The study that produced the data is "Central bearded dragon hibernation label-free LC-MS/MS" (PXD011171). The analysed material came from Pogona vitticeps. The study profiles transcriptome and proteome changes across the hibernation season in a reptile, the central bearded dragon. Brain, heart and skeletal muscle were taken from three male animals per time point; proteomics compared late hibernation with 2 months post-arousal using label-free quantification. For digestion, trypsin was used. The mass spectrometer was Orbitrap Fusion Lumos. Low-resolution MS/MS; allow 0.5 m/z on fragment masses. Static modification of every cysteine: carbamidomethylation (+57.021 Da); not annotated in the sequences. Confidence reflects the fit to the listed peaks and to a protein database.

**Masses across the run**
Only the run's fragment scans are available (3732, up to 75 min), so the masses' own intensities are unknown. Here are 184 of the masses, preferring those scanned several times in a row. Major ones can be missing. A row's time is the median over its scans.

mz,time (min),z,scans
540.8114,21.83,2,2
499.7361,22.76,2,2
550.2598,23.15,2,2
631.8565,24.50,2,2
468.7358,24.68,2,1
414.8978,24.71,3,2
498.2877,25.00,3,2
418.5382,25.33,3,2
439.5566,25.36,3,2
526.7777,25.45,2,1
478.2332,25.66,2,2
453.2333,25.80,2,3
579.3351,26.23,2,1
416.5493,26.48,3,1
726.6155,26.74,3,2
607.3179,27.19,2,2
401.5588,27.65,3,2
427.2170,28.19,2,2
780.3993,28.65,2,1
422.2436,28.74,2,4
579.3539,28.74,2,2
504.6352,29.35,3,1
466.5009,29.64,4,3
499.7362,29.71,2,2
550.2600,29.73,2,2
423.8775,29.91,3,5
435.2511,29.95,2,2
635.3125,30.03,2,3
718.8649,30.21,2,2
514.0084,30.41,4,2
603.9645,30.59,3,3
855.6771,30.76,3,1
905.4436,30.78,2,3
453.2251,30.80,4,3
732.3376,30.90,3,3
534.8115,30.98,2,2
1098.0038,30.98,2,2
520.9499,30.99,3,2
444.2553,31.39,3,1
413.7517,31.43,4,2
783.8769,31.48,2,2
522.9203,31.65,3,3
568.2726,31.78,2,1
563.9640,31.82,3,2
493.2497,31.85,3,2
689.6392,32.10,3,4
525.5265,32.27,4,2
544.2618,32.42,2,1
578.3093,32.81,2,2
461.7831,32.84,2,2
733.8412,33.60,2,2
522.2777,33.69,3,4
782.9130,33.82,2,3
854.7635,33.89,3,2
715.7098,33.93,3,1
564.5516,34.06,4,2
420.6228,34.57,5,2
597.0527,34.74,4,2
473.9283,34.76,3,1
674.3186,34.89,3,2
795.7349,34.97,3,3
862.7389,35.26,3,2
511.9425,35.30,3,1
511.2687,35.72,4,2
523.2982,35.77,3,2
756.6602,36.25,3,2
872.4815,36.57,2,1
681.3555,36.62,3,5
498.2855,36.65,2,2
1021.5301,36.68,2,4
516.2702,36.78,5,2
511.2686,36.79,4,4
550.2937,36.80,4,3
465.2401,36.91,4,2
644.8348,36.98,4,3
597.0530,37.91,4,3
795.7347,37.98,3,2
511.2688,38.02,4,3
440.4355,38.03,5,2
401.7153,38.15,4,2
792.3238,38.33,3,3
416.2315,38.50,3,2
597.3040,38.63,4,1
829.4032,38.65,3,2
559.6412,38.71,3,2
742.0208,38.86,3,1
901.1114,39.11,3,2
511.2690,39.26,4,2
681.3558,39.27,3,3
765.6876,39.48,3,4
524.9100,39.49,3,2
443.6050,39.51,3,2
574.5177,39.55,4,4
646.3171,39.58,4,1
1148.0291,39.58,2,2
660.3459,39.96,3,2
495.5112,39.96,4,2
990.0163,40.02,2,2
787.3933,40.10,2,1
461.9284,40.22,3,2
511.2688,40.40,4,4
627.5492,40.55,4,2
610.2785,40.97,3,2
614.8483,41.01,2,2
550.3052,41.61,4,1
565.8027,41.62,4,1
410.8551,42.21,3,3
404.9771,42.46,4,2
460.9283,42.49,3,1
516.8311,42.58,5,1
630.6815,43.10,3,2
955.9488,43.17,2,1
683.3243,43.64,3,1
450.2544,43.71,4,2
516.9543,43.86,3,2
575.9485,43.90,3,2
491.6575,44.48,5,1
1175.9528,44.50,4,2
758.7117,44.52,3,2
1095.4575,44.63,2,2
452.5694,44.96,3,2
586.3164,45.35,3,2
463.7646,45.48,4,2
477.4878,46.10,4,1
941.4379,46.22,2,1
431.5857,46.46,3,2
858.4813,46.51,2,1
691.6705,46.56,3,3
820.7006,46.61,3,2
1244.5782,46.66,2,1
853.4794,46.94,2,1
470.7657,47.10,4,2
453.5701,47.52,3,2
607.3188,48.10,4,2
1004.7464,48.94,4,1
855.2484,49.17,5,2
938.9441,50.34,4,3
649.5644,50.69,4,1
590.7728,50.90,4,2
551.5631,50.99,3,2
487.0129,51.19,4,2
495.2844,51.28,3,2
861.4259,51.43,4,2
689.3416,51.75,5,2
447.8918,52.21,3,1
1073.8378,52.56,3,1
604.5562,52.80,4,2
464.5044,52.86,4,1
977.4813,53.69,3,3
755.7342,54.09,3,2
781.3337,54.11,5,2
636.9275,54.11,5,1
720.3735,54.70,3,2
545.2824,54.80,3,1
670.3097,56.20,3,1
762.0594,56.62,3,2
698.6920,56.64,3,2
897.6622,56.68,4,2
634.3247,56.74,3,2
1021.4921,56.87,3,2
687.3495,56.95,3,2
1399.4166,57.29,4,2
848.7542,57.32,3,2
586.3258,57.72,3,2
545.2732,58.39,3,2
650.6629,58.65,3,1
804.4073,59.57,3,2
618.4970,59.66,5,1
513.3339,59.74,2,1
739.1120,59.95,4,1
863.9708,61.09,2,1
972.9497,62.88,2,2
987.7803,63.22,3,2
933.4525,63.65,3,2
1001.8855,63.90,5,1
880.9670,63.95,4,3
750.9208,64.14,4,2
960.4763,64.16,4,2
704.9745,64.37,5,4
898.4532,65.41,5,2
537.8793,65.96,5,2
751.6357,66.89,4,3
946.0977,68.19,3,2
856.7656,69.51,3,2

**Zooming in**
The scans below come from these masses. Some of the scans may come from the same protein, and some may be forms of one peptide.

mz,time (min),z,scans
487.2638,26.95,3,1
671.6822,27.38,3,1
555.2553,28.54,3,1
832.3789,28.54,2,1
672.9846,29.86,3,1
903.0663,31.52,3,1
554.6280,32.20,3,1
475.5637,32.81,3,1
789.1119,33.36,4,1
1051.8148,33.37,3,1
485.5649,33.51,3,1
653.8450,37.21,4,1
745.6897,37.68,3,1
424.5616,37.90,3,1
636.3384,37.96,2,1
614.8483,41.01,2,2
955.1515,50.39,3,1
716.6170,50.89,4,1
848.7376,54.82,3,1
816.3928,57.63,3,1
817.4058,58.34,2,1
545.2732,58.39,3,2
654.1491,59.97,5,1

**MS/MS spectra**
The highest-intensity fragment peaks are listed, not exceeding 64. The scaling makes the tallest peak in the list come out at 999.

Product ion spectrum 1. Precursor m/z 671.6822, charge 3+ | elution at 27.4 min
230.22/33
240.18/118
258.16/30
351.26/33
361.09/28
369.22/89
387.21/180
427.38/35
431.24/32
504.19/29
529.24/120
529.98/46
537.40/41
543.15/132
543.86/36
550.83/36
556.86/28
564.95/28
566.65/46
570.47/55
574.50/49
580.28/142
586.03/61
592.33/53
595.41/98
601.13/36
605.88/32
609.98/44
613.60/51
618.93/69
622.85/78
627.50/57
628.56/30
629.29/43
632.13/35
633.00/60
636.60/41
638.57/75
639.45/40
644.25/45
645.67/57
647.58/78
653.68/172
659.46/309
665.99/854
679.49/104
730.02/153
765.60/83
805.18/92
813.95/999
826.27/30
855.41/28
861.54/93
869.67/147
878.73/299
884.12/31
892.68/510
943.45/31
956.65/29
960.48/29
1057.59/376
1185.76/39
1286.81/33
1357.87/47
Candidate: EKEPATATKPVGGDKNGGTR
ID confidence: 99%
Source protein: 60S ribosomal protein L6 (RPL6, A0A6J0UA83)
Identified fragments:
a(2): 230.22
b(2)-18: 240.18
b(3)-18: 369.22
b(3): 387.21
y(9)^2: 431.24
y(11)^2: 529.24
y(17)^3: 543.15
b(18)^3 or y(18)-18^3: 580.28
parent-18^3: 665.99
y(14)^2: 679.49
y(15)^2: 730.02
y(16)^2: 765.60
y(17)-18^2: 805.18
y(17)^2: 813.95
y(9): 861.54
b(18)^2 or y(18)-18^2: 869.67
y(18)^2: 878.73
b(9): 956.65
y(10): 960.48
y(11): 1057.59
y(12): 1185.76
y(13): 1286.81
y(14): 1357.87

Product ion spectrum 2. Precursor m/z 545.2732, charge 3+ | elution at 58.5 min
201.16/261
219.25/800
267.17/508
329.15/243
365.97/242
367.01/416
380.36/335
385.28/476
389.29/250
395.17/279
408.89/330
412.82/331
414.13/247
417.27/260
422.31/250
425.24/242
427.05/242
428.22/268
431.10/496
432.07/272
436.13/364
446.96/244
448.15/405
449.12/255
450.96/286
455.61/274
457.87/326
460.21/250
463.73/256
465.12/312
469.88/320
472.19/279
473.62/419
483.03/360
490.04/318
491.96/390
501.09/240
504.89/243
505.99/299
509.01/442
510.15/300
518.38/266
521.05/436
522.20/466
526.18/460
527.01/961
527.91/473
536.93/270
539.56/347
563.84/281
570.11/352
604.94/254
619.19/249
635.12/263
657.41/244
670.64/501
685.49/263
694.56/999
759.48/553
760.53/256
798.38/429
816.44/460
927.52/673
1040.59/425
Candidate: YMAEVLEEFHPIR
ID confidence: 99%
Source protein: NADH dehydrogenase [ubiquinone] 1 subunit C2 (NDUFC2, A0A6J0V4Y8)
Identified fragments:
a(2): 267.17
y(3): 385.28
y(8)^2: 521.05
y(4): 522.20
parent-18^3: 539.56
y(10)^2: 635.12
y(11)^2: 670.64
y(6): 798.38
y(7): 927.52
y(8): 1040.59

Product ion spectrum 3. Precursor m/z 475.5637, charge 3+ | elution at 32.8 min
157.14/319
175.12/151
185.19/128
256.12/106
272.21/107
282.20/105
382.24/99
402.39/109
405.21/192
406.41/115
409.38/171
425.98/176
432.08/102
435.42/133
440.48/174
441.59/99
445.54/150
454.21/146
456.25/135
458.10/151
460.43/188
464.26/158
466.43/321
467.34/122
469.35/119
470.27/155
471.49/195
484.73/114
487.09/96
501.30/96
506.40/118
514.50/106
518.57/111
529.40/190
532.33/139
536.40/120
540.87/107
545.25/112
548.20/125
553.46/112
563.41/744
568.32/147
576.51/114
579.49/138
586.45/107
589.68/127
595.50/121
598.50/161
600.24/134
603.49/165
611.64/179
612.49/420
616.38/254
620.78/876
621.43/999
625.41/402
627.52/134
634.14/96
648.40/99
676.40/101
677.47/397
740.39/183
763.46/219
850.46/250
Candidate: AIDRTQDGYTER
ID confidence: 99%
Source protein: Synaptic vesicle glycoprotein 2C isoform X1 (SV2C, A0A6J0UHU4)
Identified fragments:
a(2) or y(1)-18: 157.14
y(1): 175.12
b(2): 185.19
a(3): 272.21
b(3)-18: 282.20
y(3): 405.21
b(4): 456.25
y(9)^2: 563.41
y(4): 568.32
y(10)^2: 620.78
y(5): 625.41
y(11)^2: 677.47
y(6): 740.39

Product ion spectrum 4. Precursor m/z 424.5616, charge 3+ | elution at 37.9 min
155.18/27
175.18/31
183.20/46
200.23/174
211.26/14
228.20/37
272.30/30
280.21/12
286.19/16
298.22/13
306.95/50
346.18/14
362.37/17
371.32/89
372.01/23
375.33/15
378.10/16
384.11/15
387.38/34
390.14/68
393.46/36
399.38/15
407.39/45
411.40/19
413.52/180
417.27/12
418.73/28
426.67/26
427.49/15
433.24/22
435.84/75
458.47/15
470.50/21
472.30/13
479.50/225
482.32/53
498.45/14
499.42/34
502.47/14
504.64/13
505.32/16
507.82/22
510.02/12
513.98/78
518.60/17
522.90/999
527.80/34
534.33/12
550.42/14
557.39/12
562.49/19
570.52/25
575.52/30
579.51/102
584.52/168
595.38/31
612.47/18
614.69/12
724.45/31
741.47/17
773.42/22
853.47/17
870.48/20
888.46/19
Candidate: NLSSEEIARPR
ID confidence: 99%
Source protein: SH3-containing GRB2-like protein 3-interacting protein 1 (SGIP1, A0ABM5G895)
Identified fragments:
y(1): 175.18
a(2): 200.23
b(2): 228.20
y(2): 272.30
y(5)^2: 306.95
y(6)^2: 371.32
b(7)^2: 387.38
parent-18^3: 418.73
y(7)^2: 435.84
y(8)^2: 479.50
y(4)-17: 482.32
y(4): 499.42
y(9)^2: 522.90
y(10)^2: 579.51
b(7): 773.42

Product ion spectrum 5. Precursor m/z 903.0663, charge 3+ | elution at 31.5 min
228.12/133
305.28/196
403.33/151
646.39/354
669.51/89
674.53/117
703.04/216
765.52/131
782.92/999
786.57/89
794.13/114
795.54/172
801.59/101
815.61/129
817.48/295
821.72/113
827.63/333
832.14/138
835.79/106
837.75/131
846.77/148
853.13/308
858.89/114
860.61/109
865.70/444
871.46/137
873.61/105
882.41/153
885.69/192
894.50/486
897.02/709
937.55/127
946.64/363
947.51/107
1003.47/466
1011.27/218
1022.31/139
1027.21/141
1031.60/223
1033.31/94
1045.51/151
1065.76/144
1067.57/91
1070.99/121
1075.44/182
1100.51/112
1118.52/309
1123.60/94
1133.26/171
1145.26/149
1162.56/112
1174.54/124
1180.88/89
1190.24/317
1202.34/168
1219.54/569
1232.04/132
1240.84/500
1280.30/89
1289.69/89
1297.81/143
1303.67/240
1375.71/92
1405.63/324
Candidate: LNTDDQKTEEEGKTDGEGNPEDGTK
ID confidence: 99%
Source protein: Sodium channel regulatory subunit beta-2 isoform X1 (SCN2B, A0A6J0TNH3)
Identified fragments:
b(2): 228.12
y(3): 305.28
y(6): 646.39
y(13)^2 or y(19)^3: 674.53
y(14)^2: 703.04
b(14)-18^2: 786.57
b(14)^2: 795.54
b(7): 815.61
y(8): 817.48
y(23)^3: 827.63
y(16)^2: 832.14
b(15)^2: 853.13
y(24)^3: 865.70
y(10): 1003.47
y(19)^2: 1011.27
b(19)^2: 1031.60
b(9): 1045.51
y(20)^2: 1075.44
y(11)-18: 1100.51
y(11): 1118.52
y(21)-18^2: 1123.60
b(10): 1174.54
y(22)^2: 1190.24
b(22)^2: 1202.34
y(12): 1219.54
y(23)^2: 1240.84
y(24)^2: 1297.81
b(11): 1303.67

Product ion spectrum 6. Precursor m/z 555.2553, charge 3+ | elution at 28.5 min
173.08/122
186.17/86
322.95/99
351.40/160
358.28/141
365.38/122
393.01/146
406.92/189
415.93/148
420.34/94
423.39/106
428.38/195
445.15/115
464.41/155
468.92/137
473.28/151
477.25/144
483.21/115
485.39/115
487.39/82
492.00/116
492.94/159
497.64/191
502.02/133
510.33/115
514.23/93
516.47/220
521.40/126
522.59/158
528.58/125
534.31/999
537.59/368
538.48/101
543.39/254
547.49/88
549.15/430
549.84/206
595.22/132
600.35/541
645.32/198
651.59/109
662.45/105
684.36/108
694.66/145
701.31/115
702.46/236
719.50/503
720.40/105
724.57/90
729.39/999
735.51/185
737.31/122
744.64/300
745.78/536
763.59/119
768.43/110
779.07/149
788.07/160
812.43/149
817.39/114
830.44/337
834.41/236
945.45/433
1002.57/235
Candidate: LRSAGDETDGQGGKDSA
ID confidence: 99%
Source protein: Thiamine-triphosphatase (THTPA, A0A6J0V1H8)
Identified fragments:
b(7)^2: 365.38
b(8)-18^2: 406.92
b(8)^2: 415.93
y(4): 420.34
b(4): 428.38
b(9)-18^2: 464.41
b(9)^2: 473.28
y(5): 477.25
b(5): 485.39
b(10)-18^2: 492.94
b(10)^2: 502.02
y(6): 534.31
parent-18^3: 549.15
b(6): 600.35
y(7)-17 or y(14)-18^2: 645.32
y(7): 662.45
y(8): 719.50
y(8) isotope: 720.40
b(7): 729.39
b(15)-18^2: 735.51
b(15)^2: 744.64
b(16)-18^2: 779.07
b(16)^2: 788.07
b(8)-18: 812.43
y(9)-17: 817.39
b(8): 830.44
y(9): 834.41
b(9): 945.45
b(10): 1002.57

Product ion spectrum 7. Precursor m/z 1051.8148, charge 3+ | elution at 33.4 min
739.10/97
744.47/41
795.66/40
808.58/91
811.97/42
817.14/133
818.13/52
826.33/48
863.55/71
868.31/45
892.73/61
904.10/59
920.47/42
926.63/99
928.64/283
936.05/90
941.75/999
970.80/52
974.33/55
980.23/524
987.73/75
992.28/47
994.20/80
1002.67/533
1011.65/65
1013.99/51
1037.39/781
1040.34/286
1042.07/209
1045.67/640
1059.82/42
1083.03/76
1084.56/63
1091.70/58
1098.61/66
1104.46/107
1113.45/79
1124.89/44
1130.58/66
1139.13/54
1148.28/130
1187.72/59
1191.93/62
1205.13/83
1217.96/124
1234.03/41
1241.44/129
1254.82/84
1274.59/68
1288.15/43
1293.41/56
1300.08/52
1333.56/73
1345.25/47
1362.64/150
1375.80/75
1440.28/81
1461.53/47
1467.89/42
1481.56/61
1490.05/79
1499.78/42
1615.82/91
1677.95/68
Candidate: SEDNQERSRTGSESSQTGSTTPSVGTGPTGR
ID confidence: 99%
Source protein: Eukaryotic translation initiation factor 4B (EIF4B, A0A6J0SHE3)
Identified fragments:
b(13)^2: 739.10
y(8): 744.47
b(15)-18^2: 817.14
y(19)^2: 904.10
y(10): 928.64
y(28)^3: 941.75
y(29)^3: 980.23
b(30)^3: 994.20
parent-18^3: 1045.67
b(9)-18: 1084.56
y(23)^2 or b(21)-18^2: 1104.46
y(12): 1130.58
y(24)^2: 1148.28
b(24)^2: 1254.82
y(14): 1274.59
b(27)^2: 1362.64
y(15): 1375.80
y(18): 1677.95

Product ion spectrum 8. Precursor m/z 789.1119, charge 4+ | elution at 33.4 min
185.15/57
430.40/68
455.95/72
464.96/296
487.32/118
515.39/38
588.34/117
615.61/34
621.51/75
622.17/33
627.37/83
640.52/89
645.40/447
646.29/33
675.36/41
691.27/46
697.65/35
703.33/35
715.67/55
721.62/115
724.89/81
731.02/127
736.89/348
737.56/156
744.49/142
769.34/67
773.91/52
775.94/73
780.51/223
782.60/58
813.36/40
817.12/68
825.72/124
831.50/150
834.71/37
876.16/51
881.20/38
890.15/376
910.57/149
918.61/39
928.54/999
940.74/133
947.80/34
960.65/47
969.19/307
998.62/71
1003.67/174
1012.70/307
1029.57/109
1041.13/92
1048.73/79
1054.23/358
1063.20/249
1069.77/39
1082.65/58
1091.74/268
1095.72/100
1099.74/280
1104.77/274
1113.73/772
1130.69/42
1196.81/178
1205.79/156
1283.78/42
The same neutral mass as scan 7, in a different charge state and at about the same time. Recurring here: scan 7's y(8), y(10) and y(12).
Candidate: SEDNQERSRTGSESSQTGSTTPSVGTGPTGR
ID confidence: 99%
Source protein: Eukaryotic translation initiation factor 4B (EIF4B, A0A6J0SHE3)
Identified fragments:
y(10)^2 or b(8)-18^2: 464.96
y(5): 487.32
y(11)^2: 515.39
y(6): 588.34
y(7)-18 or b(17)^3: 627.37
y(7): 645.40
y(7) isotope: 646.29
b(6): 703.33
y(23)^3: 736.89
y(8): 744.49
b(14)^2: 782.60
b(15)^2: 825.72
y(9): 831.50
b(16)^2: 890.15
y(10)-18: 910.57
y(10): 928.54
b(17)^2: 940.74
b(18)^2: 969.19
b(19)-18^2: 1003.67
b(19)^2: 1012.70
y(11): 1029.57
b(20)-18^2: 1054.23
b(20)^2: 1063.20
y(23)-18^2: 1095.72
y(23)^2 or b(21)-18^2: 1104.77
b(21)^2: 1113.73
y(12): 1130.69
b(23)-18^2: 1196.81
b(23)^2: 1205.79
b(25)^2: 1283.78

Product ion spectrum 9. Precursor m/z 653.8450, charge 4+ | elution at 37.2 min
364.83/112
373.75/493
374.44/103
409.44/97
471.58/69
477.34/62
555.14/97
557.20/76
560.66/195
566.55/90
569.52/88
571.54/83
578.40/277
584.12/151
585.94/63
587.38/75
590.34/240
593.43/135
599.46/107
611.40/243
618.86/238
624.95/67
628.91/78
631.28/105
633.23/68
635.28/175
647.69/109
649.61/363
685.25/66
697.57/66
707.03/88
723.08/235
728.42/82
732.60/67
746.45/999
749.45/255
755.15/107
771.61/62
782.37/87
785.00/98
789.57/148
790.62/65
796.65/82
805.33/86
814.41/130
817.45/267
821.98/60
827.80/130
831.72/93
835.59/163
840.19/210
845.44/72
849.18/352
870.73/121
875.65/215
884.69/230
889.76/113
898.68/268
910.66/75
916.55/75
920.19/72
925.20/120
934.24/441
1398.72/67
Candidate: LNLKPRSTPKEEDTSVAPATQSSR
ID confidence: 99%
Source protein: Eukaryotic translation initiation factor 4B (EIF4B, A0A6J0SHE3)
Identified fragments:
y(7)^2: 373.75
y(8)^2: 409.44
y(4): 477.34
b(5) or b(15)^3: 566.55
y(5): 578.40
y(18)^3 or y(6)-18: 631.28
b(11)^2: 633.23
b(12)^2: 697.57
y(7)-18: 728.42
y(7): 746.45
b(13)^2: 755.15
b(14)-18^2: 796.65
b(14)^2: 805.33
y(8): 817.45
b(15)-18^2: 840.19
b(15)^2: 849.18
b(16)-18^2: 889.76
b(16)^2: 898.68
b(8): 910.66
y(9): 916.55
b(17)-18^2: 925.20
b(17)^2: 934.24

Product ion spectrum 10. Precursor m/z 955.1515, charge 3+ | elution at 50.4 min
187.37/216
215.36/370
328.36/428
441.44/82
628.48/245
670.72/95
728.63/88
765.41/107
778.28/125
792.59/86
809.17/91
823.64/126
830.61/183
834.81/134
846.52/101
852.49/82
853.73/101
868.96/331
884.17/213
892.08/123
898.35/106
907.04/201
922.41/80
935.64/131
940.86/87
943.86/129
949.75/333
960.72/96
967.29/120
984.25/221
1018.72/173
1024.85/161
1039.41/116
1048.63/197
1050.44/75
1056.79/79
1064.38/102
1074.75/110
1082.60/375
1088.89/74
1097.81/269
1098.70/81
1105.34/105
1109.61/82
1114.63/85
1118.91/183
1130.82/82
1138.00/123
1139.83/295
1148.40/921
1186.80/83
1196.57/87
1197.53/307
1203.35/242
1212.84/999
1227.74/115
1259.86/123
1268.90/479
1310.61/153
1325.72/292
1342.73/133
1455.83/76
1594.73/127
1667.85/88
Candidate: TLLIKTVETRDGQVINETSHHDDLE
ID confidence: 99%
Source protein: Vimentin (VIM, A0A6J0UNM8)
Identified fragments:
a(2): 187.37
b(2): 215.36
b(3): 328.36
b(4): 441.44
y(5): 628.48
b(6): 670.72
b(13)^2: 728.63
y(6): 765.41
b(14)^2: 778.28
b(15)^2: 834.81
y(7): 852.49
y(23)^3: 884.17
b(19)^2: 1050.44
y(9): 1082.60
y(19)-18^2: 1088.89
y(19)^2: 1097.81
b(20)^2: 1118.91
b(10)-18: 1138.00
y(20)^2: 1148.40
y(10): 1196.57
y(21)-18^2: 1203.35
y(22)-18^2: 1259.86
y(22)^2: 1268.90
b(13): 1455.83

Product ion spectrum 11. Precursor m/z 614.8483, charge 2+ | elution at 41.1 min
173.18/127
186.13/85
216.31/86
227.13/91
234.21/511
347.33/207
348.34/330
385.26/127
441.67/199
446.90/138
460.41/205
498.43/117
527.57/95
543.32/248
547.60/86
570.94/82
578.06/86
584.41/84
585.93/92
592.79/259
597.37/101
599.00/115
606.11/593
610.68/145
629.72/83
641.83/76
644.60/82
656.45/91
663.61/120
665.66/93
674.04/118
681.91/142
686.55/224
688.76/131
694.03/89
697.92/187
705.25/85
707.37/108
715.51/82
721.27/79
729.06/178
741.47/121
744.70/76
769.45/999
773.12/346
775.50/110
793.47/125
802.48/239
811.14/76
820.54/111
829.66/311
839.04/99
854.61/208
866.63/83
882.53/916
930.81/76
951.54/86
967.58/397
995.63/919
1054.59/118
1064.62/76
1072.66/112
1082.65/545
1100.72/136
Candidate: RSTPTPELLSK
ID confidence: 99%
Source protein: SH3-containing GRB2-like protein 3-interacting protein 1 (SGIP1, A0ABM5G895)
Identified fragments:
b(2)-17: 227.13
y(2): 234.21
y(3): 347.33
b(7)^2 or y(7)-18^2: 385.26
y(4): 460.41
b(5): 543.32
parent-18^2: 606.11
y(6): 686.55
a(7): 741.47
b(7): 769.45
b(8): 882.53
a(9) or y(9)-18: 967.58
b(9): 995.63
b(10)-18: 1064.62
y(10): 1072.66
b(10): 1082.65

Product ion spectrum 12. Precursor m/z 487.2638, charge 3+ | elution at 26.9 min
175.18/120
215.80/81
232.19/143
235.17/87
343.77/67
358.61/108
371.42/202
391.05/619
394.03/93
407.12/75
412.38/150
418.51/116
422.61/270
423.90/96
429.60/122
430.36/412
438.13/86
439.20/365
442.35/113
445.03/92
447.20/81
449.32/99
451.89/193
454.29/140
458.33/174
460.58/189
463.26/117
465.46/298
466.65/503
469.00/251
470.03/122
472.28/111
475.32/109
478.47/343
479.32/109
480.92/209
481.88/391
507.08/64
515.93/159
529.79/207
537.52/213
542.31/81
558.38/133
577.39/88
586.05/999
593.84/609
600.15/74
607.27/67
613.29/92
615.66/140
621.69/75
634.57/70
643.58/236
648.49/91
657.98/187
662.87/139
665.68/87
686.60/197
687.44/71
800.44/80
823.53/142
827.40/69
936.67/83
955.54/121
Candidate: SSDPHIHKKPTGR
ID confidence: 99%
Source protein: Transmembrane protein 94 isoform X1 (TMEM94, A0A6J0UJ85)
Identified fragments:
y(1) or b(2): 175.18
y(4)^2: 215.80
y(2): 232.19
y(6)^2: 343.77
y(10)^3: 391.05
y(7)^2 or y(4)-18: 412.38
y(11)^3 or b(12)^3: 429.60
y(4): 430.36
b(8)^2: 451.89
y(8)^2: 469.00
b(9)-18^2: 507.08
b(9)^2: 515.93
y(9)^2: 537.52
y(5): 558.38
y(10)^2: 586.05
y(11)^2 or b(12)^2: 643.58
y(6): 686.60
y(6) isotope: 687.44
y(7): 823.53
y(8): 936.67

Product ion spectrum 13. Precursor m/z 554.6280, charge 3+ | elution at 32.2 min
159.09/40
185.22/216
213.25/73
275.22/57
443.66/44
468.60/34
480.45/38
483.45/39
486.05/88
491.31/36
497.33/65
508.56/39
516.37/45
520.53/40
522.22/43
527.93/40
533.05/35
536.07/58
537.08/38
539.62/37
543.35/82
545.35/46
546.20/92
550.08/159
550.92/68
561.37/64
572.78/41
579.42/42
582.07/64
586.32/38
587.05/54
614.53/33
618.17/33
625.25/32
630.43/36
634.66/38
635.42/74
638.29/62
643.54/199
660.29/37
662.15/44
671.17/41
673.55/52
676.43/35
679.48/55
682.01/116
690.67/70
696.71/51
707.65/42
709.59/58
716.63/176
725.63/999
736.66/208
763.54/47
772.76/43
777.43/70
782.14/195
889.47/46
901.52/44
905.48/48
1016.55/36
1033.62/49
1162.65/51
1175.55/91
Candidate: VISSIEQKTDGNDKK
ID confidence: 99%
Source protein: 14-3-3 protein theta (YWHAQ, A0ABM5GIT4)
Identified fragments:
a(2): 185.22
b(2): 213.25
y(2): 275.22
y(5)-18: 543.35
y(5): 561.37
y(10)^2: 582.07
y(6): 676.43
y(12)^2: 682.01
y(13)-18^2: 716.63
y(13)^2: 725.63
y(7): 777.43
y(14)^2: 782.14
y(8): 905.48
y(9): 1033.62
y(10): 1162.65

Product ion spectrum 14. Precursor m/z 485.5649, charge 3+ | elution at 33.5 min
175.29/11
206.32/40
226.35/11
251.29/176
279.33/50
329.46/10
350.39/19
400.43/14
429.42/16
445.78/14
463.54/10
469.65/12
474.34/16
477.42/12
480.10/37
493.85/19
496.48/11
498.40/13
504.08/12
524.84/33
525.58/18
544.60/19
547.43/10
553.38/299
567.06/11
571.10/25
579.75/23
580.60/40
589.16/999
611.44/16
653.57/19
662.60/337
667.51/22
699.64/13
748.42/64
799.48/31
Candidate: MFAGGSRPSTGGSSR
ID confidence: 99%
Source protein: Vimentin (VIM, A0A6J0UNM8)
Identified fragments:
a(2): 251.29
b(2): 279.33
y(11)^2: 524.84
y(12)^2: 553.38
y(13)^2: 589.16
y(14)^2: 662.60
y(8): 748.42

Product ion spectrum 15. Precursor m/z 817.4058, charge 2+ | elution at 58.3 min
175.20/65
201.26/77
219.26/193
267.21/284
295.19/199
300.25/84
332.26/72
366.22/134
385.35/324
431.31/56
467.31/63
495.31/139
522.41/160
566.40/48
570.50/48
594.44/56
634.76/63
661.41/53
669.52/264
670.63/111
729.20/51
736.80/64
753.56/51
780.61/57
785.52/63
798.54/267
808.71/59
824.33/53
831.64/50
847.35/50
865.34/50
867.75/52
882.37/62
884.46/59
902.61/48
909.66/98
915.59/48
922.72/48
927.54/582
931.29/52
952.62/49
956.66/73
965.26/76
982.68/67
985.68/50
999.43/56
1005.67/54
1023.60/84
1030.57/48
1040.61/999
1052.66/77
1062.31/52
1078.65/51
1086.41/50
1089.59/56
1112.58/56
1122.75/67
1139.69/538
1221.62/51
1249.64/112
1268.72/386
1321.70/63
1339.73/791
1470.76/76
Same neutral mass as scan 2, at another charge and at about the same time. Shared peaks include that scan's y(3), y(4), y(6), y(7) and y(8).
Candidate: YMAEVLEEFHPIR
ID confidence: 99%
Source protein: NADH dehydrogenase [ubiquinone] 1 subunit C2 (NDUFC2, A0A6J0V4Y8)
Identified fragments:
y(1): 175.20
a(2): 267.21
b(2): 295.19
b(3): 366.22
y(3): 385.35
a(4): 467.31
b(4): 495.31
y(4): 522.41
a(5): 566.40
y(9)^2: 570.50
b(5): 594.44
y(5): 669.52
y(5) isotope: 670.63
y(6)-18: 780.61
y(6): 798.54
y(7)-18: 909.66
y(7): 927.54
y(8)-17: 1023.60
y(8): 1040.61
b(9): 1112.58
y(9)-17: 1122.75
y(9): 1139.69
a(10): 1221.62
b(10): 1249.64
y(10): 1268.72
y(11)-18: 1321.70
y(11): 1339.73
y(12): 1470.76

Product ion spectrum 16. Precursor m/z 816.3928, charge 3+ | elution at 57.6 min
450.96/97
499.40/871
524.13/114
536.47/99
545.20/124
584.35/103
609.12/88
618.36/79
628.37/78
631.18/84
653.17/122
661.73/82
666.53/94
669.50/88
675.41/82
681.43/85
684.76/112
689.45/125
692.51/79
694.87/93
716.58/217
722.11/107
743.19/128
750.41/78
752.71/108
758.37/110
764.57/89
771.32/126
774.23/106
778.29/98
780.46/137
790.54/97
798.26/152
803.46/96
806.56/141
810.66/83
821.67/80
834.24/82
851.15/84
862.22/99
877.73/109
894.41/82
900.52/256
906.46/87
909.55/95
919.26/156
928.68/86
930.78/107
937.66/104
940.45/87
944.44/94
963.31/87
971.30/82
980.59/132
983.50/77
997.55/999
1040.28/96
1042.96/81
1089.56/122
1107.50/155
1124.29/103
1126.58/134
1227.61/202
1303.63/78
Candidate: FSCEPAGGLTSLTEPPNGPGFGVR
ID confidence: 90%
Source protein: NADH dehydrogenase [ubiquinone] flavoprotein 2, mitochondrial (NDUFV2, A0A6J0TPX2)
Identified fragments:
y(10)^2: 499.40
b(4): 524.13
y(7): 689.45
a(8): 778.29
y(8): 803.46
parent-18^3: 810.66
y(16)^2: 821.67
y(9): 900.52
y(10): 997.55
b(11): 1107.50
y(11): 1126.58
y(12): 1227.61
b(13)-18: 1303.63

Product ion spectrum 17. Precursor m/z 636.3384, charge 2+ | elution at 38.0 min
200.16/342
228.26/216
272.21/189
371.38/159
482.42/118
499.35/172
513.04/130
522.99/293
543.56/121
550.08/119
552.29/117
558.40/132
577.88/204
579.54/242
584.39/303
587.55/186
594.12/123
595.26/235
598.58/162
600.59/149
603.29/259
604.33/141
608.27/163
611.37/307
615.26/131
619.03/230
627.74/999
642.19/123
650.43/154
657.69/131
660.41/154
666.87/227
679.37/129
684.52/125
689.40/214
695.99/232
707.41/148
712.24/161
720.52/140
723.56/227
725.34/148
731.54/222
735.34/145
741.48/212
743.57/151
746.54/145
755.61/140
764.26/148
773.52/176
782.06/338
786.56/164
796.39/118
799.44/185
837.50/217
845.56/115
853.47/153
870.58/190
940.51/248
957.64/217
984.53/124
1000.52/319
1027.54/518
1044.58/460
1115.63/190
The same neutral mass as scan 4, in a different charge state and at about the same time. Recurring here: scan 4's b(2), b(7), y(2), y(4), y(6)^2, y(9)^2 and y(10)^2.
Candidate: NLSSEEIARPR
ID confidence: 99%
Source protein: SH3-containing GRB2-like protein 3-interacting protein 1 (SGIP1, A0ABM5G895)
Identified fragments:
a(2): 200.16
b(2): 228.26
y(2): 272.21
y(6)^2: 371.38
y(4): 499.35
y(9)^2: 522.99
y(10)^2: 579.54
parent-18^2: 627.74
b(6): 660.41
y(6): 741.48
b(7): 773.52
y(7)-17: 853.47
y(7): 870.58
y(8)-17: 940.51
y(8): 957.64
b(9): 1000.52
y(9)-17: 1027.54
y(9): 1044.58

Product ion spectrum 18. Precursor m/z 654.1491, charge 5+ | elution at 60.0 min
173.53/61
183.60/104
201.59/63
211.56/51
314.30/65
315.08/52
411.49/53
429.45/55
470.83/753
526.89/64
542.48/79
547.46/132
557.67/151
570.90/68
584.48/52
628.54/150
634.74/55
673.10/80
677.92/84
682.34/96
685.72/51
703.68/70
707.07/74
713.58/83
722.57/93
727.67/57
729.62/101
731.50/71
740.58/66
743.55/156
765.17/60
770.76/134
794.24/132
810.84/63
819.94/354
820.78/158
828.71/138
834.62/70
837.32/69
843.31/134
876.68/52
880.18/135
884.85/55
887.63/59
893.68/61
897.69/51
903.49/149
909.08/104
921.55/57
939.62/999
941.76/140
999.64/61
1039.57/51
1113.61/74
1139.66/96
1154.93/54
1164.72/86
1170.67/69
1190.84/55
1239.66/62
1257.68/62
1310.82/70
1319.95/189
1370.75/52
Candidate: ISMPIPTFASLNLRETNLESIPVDTHSKR
ID confidence: 99%
Source protein: Vimentin (VIM, A0A6J0UNM8)
Identified fragments:
b(3)-18: 314.30
b(4): 429.45
y(9)^2: 526.89
b(5): 542.48
y(5): 628.54
b(7)-18: 722.57
b(7): 740.58
y(6): 743.55
y(20)^3: 770.76
y(21)^3: 794.24
y(22)^3: 843.31
b(8): 887.63
y(8)-18: 921.55
y(8): 939.62
y(16)^2: 941.76
y(10): 1139.66
b(21)^2: 1164.72
y(21)^2: 1190.84
b(25)^2: 1370.75

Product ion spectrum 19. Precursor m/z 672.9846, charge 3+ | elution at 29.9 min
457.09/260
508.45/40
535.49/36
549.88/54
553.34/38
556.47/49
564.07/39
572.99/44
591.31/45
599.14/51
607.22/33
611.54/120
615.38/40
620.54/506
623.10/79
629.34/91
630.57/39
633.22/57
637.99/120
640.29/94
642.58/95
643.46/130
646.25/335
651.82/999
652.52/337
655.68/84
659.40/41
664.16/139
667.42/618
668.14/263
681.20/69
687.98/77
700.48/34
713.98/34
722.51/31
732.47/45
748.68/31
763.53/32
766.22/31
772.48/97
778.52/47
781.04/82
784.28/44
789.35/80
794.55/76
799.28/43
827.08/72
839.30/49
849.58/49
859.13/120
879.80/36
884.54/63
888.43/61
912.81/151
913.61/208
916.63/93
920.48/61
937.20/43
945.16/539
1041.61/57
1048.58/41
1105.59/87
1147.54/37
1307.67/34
Candidate: KGDENRPDGEM(+15.99)ESVPKGR
ID confidence: 99%
Source protein: Eukaryotic translation initiation factor 4B (EIF4B, A0A6J0SHE3)
Identified fragments:
b(8)^2: 457.09
b(10)^2: 549.88
y(5): 556.47
y(6): 643.46
y(12)^2: 659.40
parent-18^3: 667.42
b(12)^2: 687.98
b(6): 700.48
y(7): 772.48
b(14)^2: 781.04
y(14)^2: 794.55
y(15)^2: 859.13
y(16)^2: 916.63
y(17)^2: 945.16
y(9): 1048.58
y(10): 1105.59

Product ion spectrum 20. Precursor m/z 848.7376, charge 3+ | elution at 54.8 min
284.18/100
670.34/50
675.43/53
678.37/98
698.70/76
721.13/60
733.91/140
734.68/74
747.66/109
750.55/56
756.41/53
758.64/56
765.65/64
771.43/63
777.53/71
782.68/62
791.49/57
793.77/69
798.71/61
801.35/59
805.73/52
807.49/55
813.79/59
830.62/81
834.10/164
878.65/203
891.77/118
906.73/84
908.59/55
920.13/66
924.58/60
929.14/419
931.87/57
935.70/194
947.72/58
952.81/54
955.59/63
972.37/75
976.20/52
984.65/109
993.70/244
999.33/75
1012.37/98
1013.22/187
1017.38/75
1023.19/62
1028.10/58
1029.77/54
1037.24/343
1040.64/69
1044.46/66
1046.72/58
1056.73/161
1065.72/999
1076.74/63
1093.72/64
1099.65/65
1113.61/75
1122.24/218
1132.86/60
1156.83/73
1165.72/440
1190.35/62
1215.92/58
Candidate: LTSLGSETSSDATAAYQELCRQR
ID confidence: 99%
Source protein: Receptor-type tyrosine-protein phosphatase N2 (PTPRN2, A0ABM5GMW9)
Identified fragments:
b(3)-18: 284.18
b(7)-18: 670.34
y(12)^2: 733.91
y(13)^2: 791.49
y(15)^2: 878.65
b(18)^2: 906.73
y(16)^2: 929.14
y(17)-18^2: 984.65
y(17)^2: 993.70
y(18)^2: 1037.24
y(19)-18^2: 1056.73
y(19)^2: 1065.72
y(20)^2: 1122.24
y(21)^2: 1165.72

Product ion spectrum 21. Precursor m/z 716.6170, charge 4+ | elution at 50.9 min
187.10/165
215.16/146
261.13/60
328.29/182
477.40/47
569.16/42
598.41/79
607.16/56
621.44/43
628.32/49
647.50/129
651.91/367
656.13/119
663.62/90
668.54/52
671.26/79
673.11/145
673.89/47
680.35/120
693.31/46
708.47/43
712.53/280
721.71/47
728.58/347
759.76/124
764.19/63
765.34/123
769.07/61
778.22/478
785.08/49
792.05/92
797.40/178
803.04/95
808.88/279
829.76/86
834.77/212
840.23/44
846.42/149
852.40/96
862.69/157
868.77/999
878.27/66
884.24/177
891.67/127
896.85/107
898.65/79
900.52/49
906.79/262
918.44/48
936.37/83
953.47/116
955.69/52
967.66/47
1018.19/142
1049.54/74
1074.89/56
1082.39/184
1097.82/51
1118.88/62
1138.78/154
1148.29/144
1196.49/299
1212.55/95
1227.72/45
The same neutral mass as scan 10, at another charge and at about the same time. Shared peaks include scan 10's b(15)^2, b(20)^2, y(5), y(6), y(7), y(9), y(10) and y(20)^2.
Candidate: TLLIKTVETRDGQVINETSHHDDLE
ID confidence: 99%
Source protein: Vimentin (VIM, A0A6J0UNM8)
Identified fragments:
a(2): 187.10
b(2): 215.16
y(2): 261.13
b(3): 328.29
y(8)^2: 477.40
y(5): 628.32
y(17)^3 or b(12)-17^2: 656.13
b(13)^2: 728.58
y(6): 765.34
b(14)^2: 778.22
b(21)^3: 792.05
y(14)^2: 797.40
b(15)^2: 834.77
y(7): 852.40
b(23)^3: 868.77
b(16)^2: 891.67
b(8): 898.65
y(8): 953.47
y(9): 1082.39
b(20)^2: 1118.88
y(20)^2: 1148.29
y(10): 1196.49
y(21)^2: 1212.55

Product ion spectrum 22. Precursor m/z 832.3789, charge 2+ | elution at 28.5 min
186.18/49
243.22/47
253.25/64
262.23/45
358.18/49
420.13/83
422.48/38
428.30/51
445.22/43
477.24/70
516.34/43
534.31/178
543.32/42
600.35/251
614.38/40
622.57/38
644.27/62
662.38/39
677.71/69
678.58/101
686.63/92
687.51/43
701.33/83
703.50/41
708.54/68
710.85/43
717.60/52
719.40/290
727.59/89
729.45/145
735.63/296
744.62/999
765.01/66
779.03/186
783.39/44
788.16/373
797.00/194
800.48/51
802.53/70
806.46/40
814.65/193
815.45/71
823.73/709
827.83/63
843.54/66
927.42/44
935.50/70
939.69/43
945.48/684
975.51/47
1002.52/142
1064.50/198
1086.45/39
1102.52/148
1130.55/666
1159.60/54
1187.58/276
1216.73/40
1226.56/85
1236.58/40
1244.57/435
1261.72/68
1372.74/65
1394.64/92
Same neutral mass as scan 6, at another charge and at about the same time. Recurring here: that scan's b(10), b(15)^2, b(16)^2, y(4), y(5), y(6), y(7) and y(8).
Candidate: LRSAGDETDGQGGKDSA
ID confidence: 99%
Source protein: Thiamine-triphosphatase (THTPA, A0A6J0V1H8)
Identified fragments:
b(2)-17: 253.25
y(4): 420.13
b(4): 428.30
y(5): 477.24
y(6)-18: 516.34
y(6): 534.31
b(6): 600.35
y(7)-18: 644.27
y(7): 662.38
y(8)-18 or a(7): 701.33
y(8): 719.40
b(7): 729.45
b(15)^2: 744.62
b(16)-18^2: 779.03
b(16)^2: 788.16
a(8): 802.53
parent-18^2: 823.73
b(9)-18: 927.42
y(10): 935.50
b(9): 945.48
b(10): 1002.52
y(11): 1064.50
a(11): 1102.52
b(11): 1130.55
a(12): 1159.60
b(12): 1187.58
b(13)-18: 1226.56
y(13): 1236.58
b(13): 1244.57
b(14): 1372.74
y(15): 1394.64

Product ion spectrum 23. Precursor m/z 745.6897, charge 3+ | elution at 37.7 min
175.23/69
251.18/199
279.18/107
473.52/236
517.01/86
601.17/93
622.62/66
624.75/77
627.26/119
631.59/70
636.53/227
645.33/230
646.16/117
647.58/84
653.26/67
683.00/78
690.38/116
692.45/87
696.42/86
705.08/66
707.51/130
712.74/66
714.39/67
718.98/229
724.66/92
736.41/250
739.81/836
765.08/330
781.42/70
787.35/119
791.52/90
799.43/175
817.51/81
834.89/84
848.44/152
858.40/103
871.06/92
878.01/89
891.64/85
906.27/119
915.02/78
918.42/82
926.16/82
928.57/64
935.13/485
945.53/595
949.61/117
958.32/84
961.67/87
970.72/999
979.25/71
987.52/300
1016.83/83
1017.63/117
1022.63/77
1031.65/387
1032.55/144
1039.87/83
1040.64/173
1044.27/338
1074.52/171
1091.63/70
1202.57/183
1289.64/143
Candidate: MFAGGSRPSTGGSSRYVTSSSR
ID confidence: 90%
Source protein: Vimentin (VIM, A0A6J0UNM8)
Identified fragments:
y(1): 175.23
a(2): 251.18
b(2): 279.18
y(12)^2: 622.62
y(6): 636.53
b(7)-17: 690.38
b(7): 707.51
b(15)^2: 718.98
parent-18^3: 739.81
y(15)^2: 765.08
y(7)-18: 781.42
b(16)-18^2: 791.52
y(7): 799.43
b(9): 891.64
y(18)-18^2: 906.27
y(18)^2: 915.02
b(20)^2: 987.52

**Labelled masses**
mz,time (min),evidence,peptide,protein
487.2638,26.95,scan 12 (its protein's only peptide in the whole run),SSDPHIHKKPTGR,TMEM94 (rests on one peptide)
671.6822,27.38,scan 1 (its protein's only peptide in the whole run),EKEPATATKPVGGDKNGGTR,RPL6 (rests on one peptide)
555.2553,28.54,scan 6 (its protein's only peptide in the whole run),LRSAGDETDGQGGKDSA,THTPA (rests on one peptide)
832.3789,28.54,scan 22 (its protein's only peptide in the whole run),LRSAGDETDGQGGKDSA,THTPA (rests on one peptide)
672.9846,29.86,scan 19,KGDENRPDGEM(+15.99)ESVPKGR,EIF4B
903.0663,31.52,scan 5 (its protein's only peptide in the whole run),LNTDDQKTEEEGKTDGEGNPEDGTK,SCN2B (rests on one peptide)
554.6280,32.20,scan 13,VISSIEQKTDGNDKK,YWHAQ
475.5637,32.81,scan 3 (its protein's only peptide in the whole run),AIDRTQDGYTER,SV2C (rests on one peptide)
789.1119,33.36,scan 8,SEDNQERSRTGSESSQTGSTTPSVGTGPTGR,EIF4B
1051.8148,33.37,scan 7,SEDNQERSRTGSESSQTGSTTPSVGTGPTGR,EIF4B
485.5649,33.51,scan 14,MFAGGSRPSTGGSSR,VIM
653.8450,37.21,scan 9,LNLKPRSTPKEEDTSVAPATQSSR,EIF4B
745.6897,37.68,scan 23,MFAGGSRPSTGGSSRYVTSSSR,VIM
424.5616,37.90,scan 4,NLSSEEIARPR,SGIP1
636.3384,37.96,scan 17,NLSSEEIARPR,SGIP1
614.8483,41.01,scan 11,RSTPTPELLSK,SGIP1
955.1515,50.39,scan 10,TLLIKTVETRDGQVINETSHHDDLE,VIM
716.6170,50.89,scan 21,TLLIKTVETRDGQVINETSHHDDLE,VIM
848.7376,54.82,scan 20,LTSLGSETSSDATAAYQELCRQR,PTPRN2
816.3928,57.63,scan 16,FSCEPAGGLTSLTEPPNGPGFGVR,NDUFV2
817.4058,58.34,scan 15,YMAEVLEEFHPIR,NDUFC2
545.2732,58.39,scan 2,YMAEVLEEFHPIR,NDUFC2
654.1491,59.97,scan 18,ISMPIPTFASLNLRETNLESIPVDTHSKR,VIM

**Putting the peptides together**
- Scans 4, 11 and 17: 2 peptides of SH3-containing GRB2-like protein 3-interacting protein 1 (SGIP1, A0ABM5G895). These scans cover residues 160-181 of its 803 residues.
- Scans 7, 8, 9 and 19: 3 peptides of Eukaryotic translation initiation factor 4B (EIF4B, A0A6J0SHE3). These scans cover residues 332-355, 410-440 and 536-553 of its 624 residues.
- Scans 10, 14, 18, 21 and 23: 4 peptides of Vimentin (VIM, A0A6J0UNM8). These scans cover residues 14-35 and 410-463 of its 463 residues.